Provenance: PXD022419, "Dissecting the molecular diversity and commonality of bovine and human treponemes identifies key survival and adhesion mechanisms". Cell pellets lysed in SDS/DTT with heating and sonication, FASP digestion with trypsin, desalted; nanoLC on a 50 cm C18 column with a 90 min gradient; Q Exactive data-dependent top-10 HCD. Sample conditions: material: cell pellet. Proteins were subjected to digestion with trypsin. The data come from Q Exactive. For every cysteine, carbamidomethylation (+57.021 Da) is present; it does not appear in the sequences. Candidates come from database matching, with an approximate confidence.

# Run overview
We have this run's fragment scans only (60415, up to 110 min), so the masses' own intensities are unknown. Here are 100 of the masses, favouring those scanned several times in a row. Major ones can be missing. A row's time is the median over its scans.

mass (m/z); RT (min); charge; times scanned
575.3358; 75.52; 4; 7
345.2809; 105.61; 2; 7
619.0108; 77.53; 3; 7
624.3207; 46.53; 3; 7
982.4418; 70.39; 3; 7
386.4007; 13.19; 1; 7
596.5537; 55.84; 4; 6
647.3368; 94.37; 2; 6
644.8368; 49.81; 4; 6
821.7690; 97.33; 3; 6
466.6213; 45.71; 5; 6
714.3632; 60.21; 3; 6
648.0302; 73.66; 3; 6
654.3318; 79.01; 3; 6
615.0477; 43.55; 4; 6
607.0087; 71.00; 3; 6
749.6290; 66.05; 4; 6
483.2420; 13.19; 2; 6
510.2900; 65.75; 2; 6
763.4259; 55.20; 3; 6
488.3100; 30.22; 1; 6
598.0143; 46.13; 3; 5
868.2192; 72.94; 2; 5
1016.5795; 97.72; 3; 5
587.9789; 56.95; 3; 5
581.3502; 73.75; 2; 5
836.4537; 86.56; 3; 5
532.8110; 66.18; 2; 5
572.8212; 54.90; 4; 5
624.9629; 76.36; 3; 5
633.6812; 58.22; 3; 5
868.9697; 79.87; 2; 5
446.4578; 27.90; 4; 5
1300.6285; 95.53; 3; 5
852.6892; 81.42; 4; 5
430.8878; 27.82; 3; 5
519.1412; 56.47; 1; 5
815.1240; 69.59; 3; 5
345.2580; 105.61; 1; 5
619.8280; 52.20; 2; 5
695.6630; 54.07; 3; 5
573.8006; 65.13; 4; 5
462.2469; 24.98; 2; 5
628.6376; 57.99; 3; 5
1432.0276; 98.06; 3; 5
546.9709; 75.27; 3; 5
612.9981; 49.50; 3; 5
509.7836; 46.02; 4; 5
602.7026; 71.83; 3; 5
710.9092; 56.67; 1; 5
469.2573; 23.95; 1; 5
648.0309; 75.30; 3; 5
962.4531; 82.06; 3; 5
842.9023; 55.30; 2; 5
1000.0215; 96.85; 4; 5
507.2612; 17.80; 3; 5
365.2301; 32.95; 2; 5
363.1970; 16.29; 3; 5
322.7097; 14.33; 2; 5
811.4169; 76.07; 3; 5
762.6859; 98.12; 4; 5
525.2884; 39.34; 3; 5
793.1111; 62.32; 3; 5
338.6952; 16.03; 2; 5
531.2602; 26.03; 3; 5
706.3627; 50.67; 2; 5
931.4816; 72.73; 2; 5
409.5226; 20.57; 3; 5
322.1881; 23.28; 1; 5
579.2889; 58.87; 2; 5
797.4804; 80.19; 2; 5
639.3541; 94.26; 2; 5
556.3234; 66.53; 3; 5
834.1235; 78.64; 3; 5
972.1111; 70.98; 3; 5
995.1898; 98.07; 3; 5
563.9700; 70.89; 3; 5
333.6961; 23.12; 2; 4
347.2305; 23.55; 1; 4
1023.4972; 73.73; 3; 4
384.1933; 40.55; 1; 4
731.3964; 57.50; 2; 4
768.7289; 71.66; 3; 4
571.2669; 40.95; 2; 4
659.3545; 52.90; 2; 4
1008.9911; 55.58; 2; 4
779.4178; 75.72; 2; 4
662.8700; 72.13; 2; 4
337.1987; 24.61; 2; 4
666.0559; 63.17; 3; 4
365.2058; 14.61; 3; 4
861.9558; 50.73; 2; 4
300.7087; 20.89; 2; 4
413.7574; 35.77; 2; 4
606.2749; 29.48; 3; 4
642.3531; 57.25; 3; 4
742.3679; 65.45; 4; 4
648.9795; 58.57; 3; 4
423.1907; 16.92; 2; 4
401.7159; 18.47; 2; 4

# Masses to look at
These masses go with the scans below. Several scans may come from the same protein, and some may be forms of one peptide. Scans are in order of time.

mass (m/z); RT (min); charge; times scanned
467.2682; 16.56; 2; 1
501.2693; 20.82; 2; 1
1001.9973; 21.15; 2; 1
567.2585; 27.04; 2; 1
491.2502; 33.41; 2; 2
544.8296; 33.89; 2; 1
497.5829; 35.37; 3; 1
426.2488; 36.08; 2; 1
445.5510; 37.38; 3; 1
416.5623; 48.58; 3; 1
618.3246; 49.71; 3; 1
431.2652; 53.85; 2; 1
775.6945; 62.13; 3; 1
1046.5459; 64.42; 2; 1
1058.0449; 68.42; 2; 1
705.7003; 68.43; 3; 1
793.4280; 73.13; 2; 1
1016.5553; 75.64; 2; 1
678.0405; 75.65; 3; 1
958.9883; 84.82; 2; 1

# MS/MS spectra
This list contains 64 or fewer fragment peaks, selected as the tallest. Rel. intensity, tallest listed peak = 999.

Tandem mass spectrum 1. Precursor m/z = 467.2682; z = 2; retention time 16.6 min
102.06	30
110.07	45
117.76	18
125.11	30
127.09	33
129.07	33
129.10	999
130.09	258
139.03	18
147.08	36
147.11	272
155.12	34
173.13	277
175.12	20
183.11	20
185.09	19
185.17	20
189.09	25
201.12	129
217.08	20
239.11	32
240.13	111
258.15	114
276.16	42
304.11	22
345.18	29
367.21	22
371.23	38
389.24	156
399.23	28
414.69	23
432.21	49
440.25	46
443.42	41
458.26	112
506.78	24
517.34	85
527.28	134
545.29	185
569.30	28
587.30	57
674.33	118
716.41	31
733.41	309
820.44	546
Fragment assignments: y(1) 147.11, y(2) 276.16, y(3) 389.24, y(4) 517.34, y(6) 733.41, y(6)^2+ 367.21, y(7) 820.44, b(2) 201.12, b(5) 545.29, y(1)-H2O 129.10, y(1)-NH3 130.09, y(2)-H2O 258.15, y(3)-H2O 371.23, b(2)-H2O 183.11, b(5)-H2O 527.28, a(2) 173.13, precursor-H2O^2+ 458.26, int. SE-CO 189.09, int. SE 217.08, int. SSE 304.11, int. SEK 345.18, int. SSEK 432.21, immonium E 102.06
Candidate: LSSEKLEK, 95%

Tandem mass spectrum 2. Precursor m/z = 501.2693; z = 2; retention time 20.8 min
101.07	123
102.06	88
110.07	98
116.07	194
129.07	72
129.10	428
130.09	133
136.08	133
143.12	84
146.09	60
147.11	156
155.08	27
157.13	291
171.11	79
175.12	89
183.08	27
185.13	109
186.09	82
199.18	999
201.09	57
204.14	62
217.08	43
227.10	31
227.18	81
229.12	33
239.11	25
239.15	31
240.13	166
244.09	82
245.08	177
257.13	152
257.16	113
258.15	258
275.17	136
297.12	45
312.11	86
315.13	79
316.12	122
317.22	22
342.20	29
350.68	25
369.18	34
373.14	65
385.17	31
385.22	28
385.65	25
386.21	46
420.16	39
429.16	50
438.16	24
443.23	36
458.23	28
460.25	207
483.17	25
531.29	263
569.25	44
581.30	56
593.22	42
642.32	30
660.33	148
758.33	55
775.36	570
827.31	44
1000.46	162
Fragment assignments: y(1) 147.11, y(2) 275.17, y(4) 460.25, y(5) 531.29, y(6) 660.33, y(7) 775.36, b(2) 227.18, b(3) 342.20, y(1)-H2O 129.10, y(1)-NH3 130.09, y(2)-H2O 257.16, y(2)-NH3 258.15, y(3)-H2O 385.22, y(3)-NH3 386.21, y(4)-NH3 443.23, y(6)-H2O 642.32, y(7)-NH3 758.33, b(6)-H2O 581.30, a(2) 199.18, int. AG 129.07, int. EA-H2O 183.08, int. GQ 186.09, int. EA 201.09, int. DE-CO 217.08, int. ID 229.12, int. DE 245.08, int. QQ 257.13, int. DEA 316.12, int. DEAG 373.14, immonium Q 101.07, immonium E 102.06
Candidate: LIDEAGQQK, 99%

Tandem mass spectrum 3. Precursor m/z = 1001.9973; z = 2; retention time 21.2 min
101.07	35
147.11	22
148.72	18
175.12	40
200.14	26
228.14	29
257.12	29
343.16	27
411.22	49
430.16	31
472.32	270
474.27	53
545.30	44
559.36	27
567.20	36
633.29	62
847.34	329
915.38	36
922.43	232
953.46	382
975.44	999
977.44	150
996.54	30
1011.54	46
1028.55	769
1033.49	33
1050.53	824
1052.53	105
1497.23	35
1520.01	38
Fragment assignments: nothing assigned
Candidate: unassigned

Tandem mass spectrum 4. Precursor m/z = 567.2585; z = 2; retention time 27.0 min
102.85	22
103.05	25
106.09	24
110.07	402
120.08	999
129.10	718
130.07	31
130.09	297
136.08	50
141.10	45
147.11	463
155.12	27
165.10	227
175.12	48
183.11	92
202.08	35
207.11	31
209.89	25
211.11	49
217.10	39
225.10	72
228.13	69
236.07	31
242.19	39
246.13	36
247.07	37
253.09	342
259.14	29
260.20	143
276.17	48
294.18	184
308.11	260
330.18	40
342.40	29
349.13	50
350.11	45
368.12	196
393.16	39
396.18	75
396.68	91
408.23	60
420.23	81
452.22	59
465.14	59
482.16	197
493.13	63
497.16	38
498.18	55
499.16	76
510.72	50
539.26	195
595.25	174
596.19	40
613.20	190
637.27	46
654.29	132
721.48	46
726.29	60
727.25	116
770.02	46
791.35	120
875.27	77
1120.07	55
Fragment assignments: y(1) 147.11, y(2) 294.18, y(3) 408.23, y(4) 539.26, y(5) 654.29, y(6) 791.35, y(6)^2+ 396.18, y(8)^2+ 510.72, b(2) 228.13, b(5) 595.25, b(6) 726.29, y(1)-H2O 129.10, y(1)-NH3 130.09, y(2)-H2O 276.17, y(5)-NH3 637.27, b(2)-NH3 211.11, int. DH-CO 225.10, int. DM 247.07, int. DH 253.09, int. DHD 368.12, int. NDHD 482.16, int. HDMN 498.18, int. DHDM 499.16, immonium H 110.07, immonium F 120.08
Candidate: INDHDMNFK, 99%

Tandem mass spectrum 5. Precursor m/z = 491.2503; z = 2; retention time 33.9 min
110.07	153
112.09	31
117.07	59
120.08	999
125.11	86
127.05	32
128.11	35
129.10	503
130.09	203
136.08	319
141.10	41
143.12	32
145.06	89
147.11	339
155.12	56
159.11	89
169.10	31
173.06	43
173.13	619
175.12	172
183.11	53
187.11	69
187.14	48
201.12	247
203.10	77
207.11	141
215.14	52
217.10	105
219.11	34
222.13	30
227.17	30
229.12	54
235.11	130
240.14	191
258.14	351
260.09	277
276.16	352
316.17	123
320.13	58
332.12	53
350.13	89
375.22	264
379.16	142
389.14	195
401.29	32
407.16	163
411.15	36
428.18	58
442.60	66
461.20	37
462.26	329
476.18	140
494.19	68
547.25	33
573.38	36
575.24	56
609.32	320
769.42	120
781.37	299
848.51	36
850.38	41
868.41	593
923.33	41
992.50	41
Fragment assignments: y(1) 147.11, y(2) 276.16, y(3) 375.22, y(4) 462.26, y(5) 609.32, y(7) 781.37, y(8) 868.41, b(2) 201.12, b(3) 258.14, y(1)-H2O 129.10, y(1)-NH3 130.09, b(2)-H2O 183.11, b(3)-H2O 240.14, a(2) 173.13, int. SG-CO 117.07, int. SG-H2O 127.05, int. SG 145.06, int. SV-CO 159.11, int. SV-H2O 169.10, int. GD 173.06, int. SV 187.11, int. FS-CO 207.11, int. FS-H2O 217.10, int. VE 229.12, int. FS 235.11, int. SGD 260.09, int. GDF 320.13, int. DFS-H2O 332.12, int. DFS 350.13, int. SGDF 407.16, immonium F 120.08
Candidate: LSGDFSVEK, 99%

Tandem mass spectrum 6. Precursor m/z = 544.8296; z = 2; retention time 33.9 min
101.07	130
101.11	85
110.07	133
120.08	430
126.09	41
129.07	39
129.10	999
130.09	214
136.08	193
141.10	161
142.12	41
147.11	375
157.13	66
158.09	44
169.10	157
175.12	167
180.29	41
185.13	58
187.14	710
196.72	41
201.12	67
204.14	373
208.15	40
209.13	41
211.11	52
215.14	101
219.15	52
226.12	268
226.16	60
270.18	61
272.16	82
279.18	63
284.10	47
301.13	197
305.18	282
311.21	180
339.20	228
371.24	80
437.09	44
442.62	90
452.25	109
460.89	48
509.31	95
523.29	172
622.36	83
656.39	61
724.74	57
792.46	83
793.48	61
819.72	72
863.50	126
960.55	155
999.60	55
Fragment assignments: y(1) 147.11, y(2) 204.14, y(3) 305.18, y(4) 452.25, y(5) 523.29, y(6) 622.36, y(8) 792.46, y(9) 863.50, y(10) 960.55, b(2) 226.16, y(1)-H2O 129.10, y(1)-NH3 130.09, b(2)-H2O 208.15, b(2)-NH3 209.13, b(3)-H2O 279.18, a(1) 101.11, int. PAG 226.12, int. GLV 270.18, int. PAGL 339.20, int. PAGLVA 509.31, immonium F 120.08
Candidate: KPAGLVAFTGK, 99%

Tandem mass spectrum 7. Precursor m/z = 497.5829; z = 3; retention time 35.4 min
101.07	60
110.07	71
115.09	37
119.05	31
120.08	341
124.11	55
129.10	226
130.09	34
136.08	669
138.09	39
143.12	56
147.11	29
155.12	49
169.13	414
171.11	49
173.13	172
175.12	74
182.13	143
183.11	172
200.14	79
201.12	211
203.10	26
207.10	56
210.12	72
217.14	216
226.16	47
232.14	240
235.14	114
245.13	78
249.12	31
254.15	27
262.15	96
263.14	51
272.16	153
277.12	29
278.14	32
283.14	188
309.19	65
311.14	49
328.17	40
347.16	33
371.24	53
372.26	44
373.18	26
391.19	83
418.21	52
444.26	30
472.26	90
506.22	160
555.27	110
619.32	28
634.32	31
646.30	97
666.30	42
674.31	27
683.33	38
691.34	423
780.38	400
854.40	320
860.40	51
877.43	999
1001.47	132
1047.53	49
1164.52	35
Fragment assignments: y(1) 175.12, y(2) 262.15, y(3) 391.19, y(4) 506.22, y(5) 634.32, y(6) 691.34, y(7) 854.40, y(8) 1001.47, y(6)-NH3 674.31, b(2)-H2O 210.12, b(3)-H2O 309.19, b(4)-H2O 472.26, a(1) 101.07, a(2) 200.14, immonium F 120.08, immonium Y 136.08
Candidate: QVVYFYGKDESR, 99%
Probable second peptide in the scan: LMTVAVPPQHADGR/3 at m/z 497.93, with y(2) 232.14, b(2) 245.13, y(4) 418.21, y(5) 555.27, y(6) 683.33, y(7) 780.38, y(8) 877.43, y(10) 1047.53

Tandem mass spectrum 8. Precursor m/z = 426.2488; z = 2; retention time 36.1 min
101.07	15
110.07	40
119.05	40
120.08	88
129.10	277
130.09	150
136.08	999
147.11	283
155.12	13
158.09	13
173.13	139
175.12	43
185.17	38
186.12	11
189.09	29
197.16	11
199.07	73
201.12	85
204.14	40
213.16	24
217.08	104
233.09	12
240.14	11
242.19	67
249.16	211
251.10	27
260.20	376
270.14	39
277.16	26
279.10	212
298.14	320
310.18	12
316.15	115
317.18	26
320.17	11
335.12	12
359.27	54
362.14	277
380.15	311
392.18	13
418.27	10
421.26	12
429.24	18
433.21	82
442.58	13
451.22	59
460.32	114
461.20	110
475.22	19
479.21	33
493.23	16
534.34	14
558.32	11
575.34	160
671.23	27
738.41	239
Fragment assignments: y(1) 147.11, y(2) 260.20, y(3) 359.27, y(4) 460.32, y(5) 575.34, y(6) 738.41, b(2) 277.16, b(3) 392.18, b(4) 493.23, y(1)-H2O 129.10, y(1)-NH3 130.09, y(2)-H2O 242.19, b(4)-H2O 475.22, a(2) 249.16, int. TV-CO 173.13, int. VL-CO 185.17, int. DT-CO 189.09, int. DT-H2O 199.07, int. TV 201.12, int. VL 213.16, int. DT 217.08, int. YD-CO 251.10, int. YD 279.10, int. DTV-H2O 298.14, int. DTV 316.15, int. YDT-H2O 362.14, int. YDT 380.15, int. DTVL 429.24, int. YDTV 479.21, immonium Y 136.08
Candidate: IYDTVLK, 99%

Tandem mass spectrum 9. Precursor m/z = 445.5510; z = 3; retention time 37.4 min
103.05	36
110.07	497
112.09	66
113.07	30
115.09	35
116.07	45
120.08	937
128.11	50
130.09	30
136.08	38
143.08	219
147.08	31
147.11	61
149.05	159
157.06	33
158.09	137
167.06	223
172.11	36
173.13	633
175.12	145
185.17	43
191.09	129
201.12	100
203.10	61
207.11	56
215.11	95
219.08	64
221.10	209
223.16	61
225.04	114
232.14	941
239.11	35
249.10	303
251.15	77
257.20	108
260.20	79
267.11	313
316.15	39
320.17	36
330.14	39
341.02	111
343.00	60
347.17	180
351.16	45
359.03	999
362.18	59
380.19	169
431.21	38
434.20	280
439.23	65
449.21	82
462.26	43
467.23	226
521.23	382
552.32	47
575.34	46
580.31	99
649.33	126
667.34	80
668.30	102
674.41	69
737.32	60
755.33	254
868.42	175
Fragment assignments: y(1) 175.12, y(2) 232.14, y(3) 347.17, y(4) 434.20, y(5) 521.23, y(6) 668.30, y(7) 755.33, y(8) 868.42, b(2) 201.12, b(4) 467.23, b(5) 580.31, b(6) 667.34, y(1)-NH3 158.09, y(2)-NH3 215.11, y(3)-NH3 330.14, y(7)-H2O 737.32, b(4)-H2O 449.21, b(6)-H2O 649.33, a(2) 173.13, a(4) 439.23, a(5) 552.32, int. HL-CO 223.16, int. EH-CO 239.11, int. EH-H2O 249.10, int. HL 251.15, int. EH 267.11, int. LEH-H2O 362.18, int. LEH 380.19, immonium H 110.07, immonium R-NH3 112.09, immonium F 120.08
Candidate: SLEHLSFSSDGR, 99%

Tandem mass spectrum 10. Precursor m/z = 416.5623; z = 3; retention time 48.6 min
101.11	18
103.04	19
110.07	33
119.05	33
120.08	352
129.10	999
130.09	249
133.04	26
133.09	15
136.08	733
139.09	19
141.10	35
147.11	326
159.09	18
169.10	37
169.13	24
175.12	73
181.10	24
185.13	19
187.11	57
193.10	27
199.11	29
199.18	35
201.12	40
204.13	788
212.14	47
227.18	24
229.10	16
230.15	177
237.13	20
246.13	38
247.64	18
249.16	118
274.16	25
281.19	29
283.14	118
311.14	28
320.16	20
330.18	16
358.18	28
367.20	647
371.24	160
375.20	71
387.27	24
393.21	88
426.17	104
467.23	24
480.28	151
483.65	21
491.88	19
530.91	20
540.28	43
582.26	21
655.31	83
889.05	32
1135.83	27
Fragment assignments: y(1) 147.11, y(2) 204.13, y(3) 367.20, y(4) 480.28, b(2) 230.15, b(3) 393.21, b(4) 540.28, b(5) 655.31, y(1)-H2O 129.10, y(1)-NH3 130.09, y(2)-NH3 187.11, b(2)-H2O 212.14, b(3)-H2O 375.20, int. II-CO 199.18, int. II 227.18, int. YF-CO 283.14, int. YF 311.14, int. YFD 426.17, immonium K 101.11, immonium F 120.08, immonium Y 136.08
Candidate: TKYFDIIYGK, 99%

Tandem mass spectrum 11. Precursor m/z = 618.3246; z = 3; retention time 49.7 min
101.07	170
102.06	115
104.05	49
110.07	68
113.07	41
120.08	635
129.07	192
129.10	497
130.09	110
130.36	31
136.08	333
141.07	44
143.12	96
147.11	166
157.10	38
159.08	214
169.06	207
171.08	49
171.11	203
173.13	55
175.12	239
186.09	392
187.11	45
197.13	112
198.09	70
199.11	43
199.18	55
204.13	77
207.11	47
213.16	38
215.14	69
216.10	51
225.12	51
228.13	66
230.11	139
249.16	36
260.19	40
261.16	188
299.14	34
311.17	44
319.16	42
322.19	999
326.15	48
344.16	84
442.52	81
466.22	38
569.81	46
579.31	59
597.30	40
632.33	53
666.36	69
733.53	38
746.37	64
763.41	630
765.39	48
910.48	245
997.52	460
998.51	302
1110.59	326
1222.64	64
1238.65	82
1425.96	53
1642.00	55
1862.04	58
Fragment assignments: y(1) 175.12, y(2) 322.19, y(5) 666.36, y(6) 763.41, y(7) 910.48, y(8) 997.52, y(10) 1238.65, b(2) 159.08, b(2)-H2O 141.07, b(4)-H2O 311.17, b(7)-H2O 597.30, int. GA 129.07, int. GL-CO 143.12, int. GL 171.11, int. AN 186.09, int. NT-H2O 198.09, int. PT 199.11, int. NT 216.10, int. GLG 228.13, int. TQ 230.11, int. NTQ-H2O 326.15, int. NTQ 344.16, immonium Q 101.07, immonium F 120.08
Candidate: TGLGANTQISFPTKDFR, 98%

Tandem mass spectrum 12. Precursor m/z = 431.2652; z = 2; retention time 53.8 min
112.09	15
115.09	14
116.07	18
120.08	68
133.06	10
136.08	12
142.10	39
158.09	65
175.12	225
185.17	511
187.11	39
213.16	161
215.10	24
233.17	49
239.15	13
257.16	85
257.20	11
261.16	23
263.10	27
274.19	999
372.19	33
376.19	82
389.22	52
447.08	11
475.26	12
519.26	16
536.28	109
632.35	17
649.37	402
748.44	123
Fragment assignments: y(1) 175.12, y(2) 274.19, y(3) 389.22, y(4) 536.28, y(5) 649.37, y(6) 748.44, b(2) 213.16, y(1)-NH3 158.09, y(2)-NH3 257.16, y(3)-NH3 372.19, y(4)-NH3 519.26, a(2) 185.17, int. DV-CO 187.11, int. DV 215.10, int. LF-CO 233.17, int. LF 261.16, int. FD 263.10, int. LFD 376.19, int. VLFD 475.26, immonium R-NH3 112.09, immonium F 120.08
Candidate: IVLFDVR, 99%

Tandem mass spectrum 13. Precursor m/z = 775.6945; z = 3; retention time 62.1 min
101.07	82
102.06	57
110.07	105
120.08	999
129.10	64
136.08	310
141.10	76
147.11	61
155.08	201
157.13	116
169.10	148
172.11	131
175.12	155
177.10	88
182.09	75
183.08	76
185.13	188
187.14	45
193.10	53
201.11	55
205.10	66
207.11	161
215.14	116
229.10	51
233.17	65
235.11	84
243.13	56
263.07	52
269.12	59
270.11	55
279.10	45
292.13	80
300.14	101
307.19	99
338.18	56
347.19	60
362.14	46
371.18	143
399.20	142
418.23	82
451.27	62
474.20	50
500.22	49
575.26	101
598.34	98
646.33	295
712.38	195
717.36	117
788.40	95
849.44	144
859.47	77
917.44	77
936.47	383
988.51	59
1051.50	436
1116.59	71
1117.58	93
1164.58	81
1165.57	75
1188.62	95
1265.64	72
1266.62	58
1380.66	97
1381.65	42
Fragment assignments: y(1) 175.12, y(2) 338.18, y(3) 451.27, y(4) 598.34, y(5) 712.38, y(6) 849.44, y(7) 936.47, y(8) 1051.50, y(9) 1164.58, y(10) 1265.64, y(11) 1380.66, b(2)-H2O 182.09, b(2)-NH3 183.08, b(3)-H2O 269.12, b(3)-NH3 270.11, b(5)-NH3 474.20, a(1) 101.07, a(2) 172.11, int. FG-CO 177.10, int. TI-CO 187.14, int. FG 205.10, int. SF-CO 207.11, int. TI 215.14, int. SF 235.11, int. YD 279.10, int. SFG 292.13, immonium H 110.07, immonium F 120.08, immonium Y 136.08
Candidate: QASFGFSGYDTIDSHNFLYR, 99%
Probable second peptide in the scan: ASFIDM[Oxidation]VDETPAIEAAPMAAEK/3 at m/z 775.04, with y(1) 147.11, y(3) 347.19, y(4) 418.23, y(6) 646.33, y(7) 717.36, y(8) 788.40, y(9) 917.44

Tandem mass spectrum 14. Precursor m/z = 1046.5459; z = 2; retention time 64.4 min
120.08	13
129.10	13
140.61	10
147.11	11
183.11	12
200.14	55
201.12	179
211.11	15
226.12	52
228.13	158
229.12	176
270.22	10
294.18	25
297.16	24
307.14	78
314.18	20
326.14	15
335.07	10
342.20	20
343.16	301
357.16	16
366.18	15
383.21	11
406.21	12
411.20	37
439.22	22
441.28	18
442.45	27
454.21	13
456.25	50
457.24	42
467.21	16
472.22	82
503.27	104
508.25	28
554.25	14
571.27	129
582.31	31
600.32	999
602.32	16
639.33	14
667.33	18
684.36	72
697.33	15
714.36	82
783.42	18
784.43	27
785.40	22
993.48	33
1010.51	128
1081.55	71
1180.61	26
Fragment assignments: y(1) 147.11, y(2) 307.14, y(3) 406.21, y(4) 503.27, y(5) 600.32, y(6) 714.36, y(7) 785.40, y(9) 1010.51, y(10) 1081.55, y(11) 1180.61, b(2) 229.12, b(3) 343.16, b(4) 456.25, b(5) 571.27, b(6) 684.36, b(7) 783.42, y(1)-H2O 129.10, y(6)-NH3 697.33, y(9)-NH3 993.48, b(2)-H2O 211.11, b(3)-NH3 326.14, b(4)-NH3 439.22, b(5)-NH3 554.25, b(6)-NH3 667.33, a(2) 201.12, int. IN-CO 200.14, int. PQ 226.12, int. IN 228.13, int. PPV 294.18, int. APQ 297.16, int. LDL 342.20, int. PVC 357.16, int. PPVC 454.21, int. PQANP 508.25
Candidate: DINLDLVEVAPQANPPVCK, 99%

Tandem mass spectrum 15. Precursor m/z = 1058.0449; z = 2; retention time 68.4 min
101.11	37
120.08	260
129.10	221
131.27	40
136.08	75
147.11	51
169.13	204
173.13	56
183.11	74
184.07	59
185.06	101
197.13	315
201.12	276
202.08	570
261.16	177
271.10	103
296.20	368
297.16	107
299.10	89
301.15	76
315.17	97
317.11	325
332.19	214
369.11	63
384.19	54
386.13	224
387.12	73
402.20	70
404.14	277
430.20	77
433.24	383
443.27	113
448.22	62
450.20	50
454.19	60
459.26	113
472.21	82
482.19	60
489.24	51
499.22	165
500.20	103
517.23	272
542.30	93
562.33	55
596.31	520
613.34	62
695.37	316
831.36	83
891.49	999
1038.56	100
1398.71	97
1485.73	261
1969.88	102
Fragment assignments: y(1) 147.11, y(2) 261.16, y(3) 332.19, y(4) 433.24, y(5) 596.31, y(6) 695.37, y(8) 891.49, y(9) 1038.56, b(2) 201.12, b(3) 315.17, b(4) 402.20, b(5) 517.23, y(1)-H2O 129.10, b(2)-H2O 183.11, b(3)-H2O 297.16, b(4)-H2O 384.19, b(5)-H2O 499.22, b(5)-NH3 500.20, a(2) 173.13, int. PV-CO 169.13, int. SN-H2O 184.07, int. PV 197.13, int. SN 202.08, int. PVV 296.20, int. NSD-H2O 299.10, int. SGGV 301.15, int. NSD 317.11, int. SNSD 404.14, int. FPVV 443.27, int. YTAN 450.20, immonium K 101.11, immonium F 120.08, immonium Y 136.08
Candidate: LSNSDISGGVFFPVVYTANK, 99%

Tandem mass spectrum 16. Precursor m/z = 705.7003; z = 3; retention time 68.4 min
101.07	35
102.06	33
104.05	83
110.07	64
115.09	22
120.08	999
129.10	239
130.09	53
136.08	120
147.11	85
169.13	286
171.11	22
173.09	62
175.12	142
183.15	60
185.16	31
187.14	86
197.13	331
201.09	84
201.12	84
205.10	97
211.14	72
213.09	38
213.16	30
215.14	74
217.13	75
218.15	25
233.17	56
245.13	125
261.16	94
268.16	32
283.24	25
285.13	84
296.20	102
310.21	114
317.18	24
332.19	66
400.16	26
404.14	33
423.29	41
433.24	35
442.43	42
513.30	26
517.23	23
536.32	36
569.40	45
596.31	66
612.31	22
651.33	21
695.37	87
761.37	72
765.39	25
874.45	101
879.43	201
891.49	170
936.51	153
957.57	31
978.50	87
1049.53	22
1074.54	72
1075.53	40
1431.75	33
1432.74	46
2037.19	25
Same neutral mass as scan 15, in a different charge state and at about the same time. Recurring here: that scan's b(5), y(1), y(2), y(3), y(4), y(5), y(6) and y(8).
Fragment assignments: y(1) 147.11, y(2) 261.16, y(3) 332.19, y(4) 433.24, y(5) 596.31, y(6) 695.37, y(8) 891.49, b(2) 201.12, b(5) 517.23, y(1)-H2O 129.10, y(1)-NH3 130.09, int. PVV 296.20, int. SNSD 404.14, immonium F 120.08, immonium Y 136.08
Candidate: LSNSDISGGVFFPVVYTANK, 90%

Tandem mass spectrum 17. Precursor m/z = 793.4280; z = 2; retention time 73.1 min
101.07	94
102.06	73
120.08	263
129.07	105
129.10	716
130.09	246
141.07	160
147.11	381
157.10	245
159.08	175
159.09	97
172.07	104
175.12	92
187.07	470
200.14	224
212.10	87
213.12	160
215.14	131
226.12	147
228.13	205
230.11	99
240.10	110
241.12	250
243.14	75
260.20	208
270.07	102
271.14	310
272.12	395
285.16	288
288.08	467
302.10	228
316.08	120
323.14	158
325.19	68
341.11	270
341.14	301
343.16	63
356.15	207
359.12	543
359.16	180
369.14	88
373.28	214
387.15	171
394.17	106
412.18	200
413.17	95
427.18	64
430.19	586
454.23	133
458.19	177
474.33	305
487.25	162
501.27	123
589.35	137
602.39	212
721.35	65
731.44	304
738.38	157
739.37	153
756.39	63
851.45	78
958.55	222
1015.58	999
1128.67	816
Fragment assignments: y(1) 147.11, y(2) 260.20, y(3) 373.28, y(4) 474.33, y(5) 602.39, y(6) 731.44, y(8) 958.55, y(9) 1015.58, y(10) 1128.67, b(2) 187.07, b(3) 302.10, b(4) 359.12, b(5) 458.19, y(1)-H2O 129.10, y(1)-NH3 130.09, b(4)-H2O 341.11, a(2) 159.08, a(5) 430.19, int. GV 157.10, int. GN 172.07, int. NI-CO 200.14, int. QT-H2O 212.10, int. TL 215.14, int. NI 228.13, int. QT 230.11, int. IE 243.14, int. DGV 272.12, int. LGN 285.16, int. DDG 288.08, int. EQT-H2O 341.14, int. EQT 359.16, int. DDGV 387.15, immonium Q 101.07, immonium E 102.06
Candidate: ADDGVLGNIEQTLLK, 99%

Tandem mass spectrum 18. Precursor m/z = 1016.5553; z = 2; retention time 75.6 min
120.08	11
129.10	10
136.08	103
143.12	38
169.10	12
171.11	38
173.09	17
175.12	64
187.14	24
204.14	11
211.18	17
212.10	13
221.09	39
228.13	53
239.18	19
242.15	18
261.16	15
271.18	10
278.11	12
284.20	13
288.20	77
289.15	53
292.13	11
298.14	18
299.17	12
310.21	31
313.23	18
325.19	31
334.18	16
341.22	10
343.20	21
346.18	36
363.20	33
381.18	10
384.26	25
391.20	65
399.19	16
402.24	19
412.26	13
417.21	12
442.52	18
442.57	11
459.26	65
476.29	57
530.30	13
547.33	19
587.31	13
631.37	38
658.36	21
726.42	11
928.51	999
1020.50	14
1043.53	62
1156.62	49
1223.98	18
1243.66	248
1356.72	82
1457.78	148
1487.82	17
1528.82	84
Fragment assignments: y(1) 175.12, y(2) 288.20, y(5) 631.37, y(8) 928.51, y(9) 1043.53, y(10) 1156.62, y(11) 1243.66, y(12) 1356.72, y(13) 1457.78, y(14) 1528.82, b(2) 221.09, b(3) 334.18, b(4) 391.20, y(2)-NH3 271.18, b(7)-H2O 658.36, a(4) 363.20, int. GL-CO 143.12, int. PA 169.10, int. GL 171.11, int. AT 173.09, int. GLG 228.13, int. GLA 242.15, int. PAE 298.14, int. GLGL 341.22, int. GLAT 343.20, int. PAET 399.19, immonium Y 136.08
Candidate: YGLGLATISLDPAETIELR, 99%

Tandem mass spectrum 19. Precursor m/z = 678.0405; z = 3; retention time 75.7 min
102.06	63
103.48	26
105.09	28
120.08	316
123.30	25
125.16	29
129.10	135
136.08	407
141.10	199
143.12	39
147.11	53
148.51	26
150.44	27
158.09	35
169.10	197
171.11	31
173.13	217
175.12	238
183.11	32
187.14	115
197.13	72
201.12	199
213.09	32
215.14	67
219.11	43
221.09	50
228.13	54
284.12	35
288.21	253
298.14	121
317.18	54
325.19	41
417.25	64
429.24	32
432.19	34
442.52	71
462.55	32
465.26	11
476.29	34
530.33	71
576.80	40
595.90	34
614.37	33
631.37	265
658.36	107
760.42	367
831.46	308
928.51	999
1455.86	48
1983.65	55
The same neutral mass as scan 18, in a different charge state and at about the same time. Shared peaks include scan 18's b(2), y(1), y(2), y(5) and y(8).
Fragment assignments: y(1) 175.12, y(2) 288.21, y(3) 417.25, y(4) 530.33, y(5) 631.37, y(6) 760.42, y(7) 831.46, y(8) 928.51, b(2) 221.09, y(1)-NH3 158.09, b(7)-H2O 658.36, int. PA-CO 141.10, int. GL-CO 143.12, int. PA 169.10, int. GL 171.11, int. IS-CO 173.13, int. IS-H2O 183.11, int. TI-CO 187.14, int. TI-H2O 197.13, int. IS 201.12, int. DP 213.09, int. TI 215.14, int. GLG 228.13, int. DPA 284.12, int. PAE 298.14, int. ISLD 429.24, immonium E 102.06, immonium Y 136.08
Candidate: YGLGLATISLDPAETIELR, 99%

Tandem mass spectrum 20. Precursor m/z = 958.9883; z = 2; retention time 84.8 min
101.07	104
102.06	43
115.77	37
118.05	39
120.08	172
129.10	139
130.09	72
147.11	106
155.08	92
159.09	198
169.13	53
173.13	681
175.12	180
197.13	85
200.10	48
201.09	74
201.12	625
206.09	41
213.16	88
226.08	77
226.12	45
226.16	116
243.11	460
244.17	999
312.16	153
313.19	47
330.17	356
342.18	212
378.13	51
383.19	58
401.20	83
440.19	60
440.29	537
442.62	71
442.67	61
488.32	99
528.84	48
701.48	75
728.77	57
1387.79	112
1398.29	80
Fragment assignments: y(1) 147.11, y(2) 244.17, y(4) 440.29, b(2) 201.12, b(3) 330.17, b(4) 401.20, y(1)-H2O 129.10, y(1)-NH3 130.09, y(2)-H2O 226.16, b(3)-H2O 312.16, b(4)-H2O 383.19, a(2) 173.13, int. PV-CO 169.13, int. PV 197.13, int. EA 201.09, int. DDF 378.13, immonium E 102.06, immonium F 120.08, immonium W 159.09
Candidate: SIEAAWDDFIDTIPVPK, 90%

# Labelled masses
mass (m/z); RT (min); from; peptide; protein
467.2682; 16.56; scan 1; LSSEKLEK; Uncharacterized protein (A0A0B7GUU1)
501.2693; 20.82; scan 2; LIDEAGQQK; infC
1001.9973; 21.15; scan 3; unassigned; -
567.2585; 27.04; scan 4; INDHDMNFK; infC
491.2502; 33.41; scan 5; LSGDFSVEK; infC
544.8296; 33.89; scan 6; KPAGLVAFTGK; Uncharacterized protein (A0A0B7GUU1)
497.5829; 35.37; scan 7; QVVYFYGKDESR; Uncharacterized protein (A0A0B7GUU1)
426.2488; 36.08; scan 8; IYDTVLK; Uncharacterized protein (A0A0B7GUU1)
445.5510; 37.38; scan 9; SLEHLSFSSDGR; Uncharacterized protein (A0A0B7GUU1)
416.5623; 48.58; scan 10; TKYFDIIYGK; Uncharacterized protein (A0A0B7GUU1)
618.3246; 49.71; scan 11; TGLGANTQISFPTKDFR; Uncharacterized protein (A0A0B7GUU1)
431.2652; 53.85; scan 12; IVLFDVR; Uncharacterized protein (A0A0B7GUU1)
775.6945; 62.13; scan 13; QASFGFSGYDTIDSHNFLYR; Uncharacterized protein (A0A0B7GUU1)
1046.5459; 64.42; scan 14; DINLDLVEVAPQANPPVCK; infC
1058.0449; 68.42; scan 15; LSNSDISGGVFFPVVYTANK; Uncharacterized protein (A0A0B7GUU1)
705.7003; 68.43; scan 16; LSNSDISGGVFFPVVYTANK; Uncharacterized protein (A0A0B7GUU1)
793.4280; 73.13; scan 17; ADDGVLGNIEQTLLK; Uncharacterized protein (A0A0B7GUU1)
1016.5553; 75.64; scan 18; YGLGLATISLDPAETIELR; Uncharacterized protein (A0A0B7GUU1)
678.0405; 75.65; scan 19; YGLGLATISLDPAETIELR; Uncharacterized protein (A0A0B7GUU1)
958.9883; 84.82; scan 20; SIEAAWDDFIDTIPVPK; Uncharacterized protein (A0A0B7GUU1)

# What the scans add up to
- Scans 1, 6, 7, 8, 9, 10, 11, 12, 13, 15, 16, 17, 18, 19 and 20: 13 peptides of Uncharacterized protein (FUT82_15435, A0A0B7GUU1, Treponema phagedenis). These scans cover residues 28-37, 92-113, 235-251, 286-297, 306-317, 337-343, 487-506, 531-549, 637-655, 679-698 and 700-716 of its 964 residues.
- Scans 2, 4, 5 and 14: 4 peptides of Translation initiation factor IF-3 (infC, A0A0B7H244, Treponema phagedenis). These scans cover residues 20-28, 42-60, 96-104 and 146-154 of its 174 residues.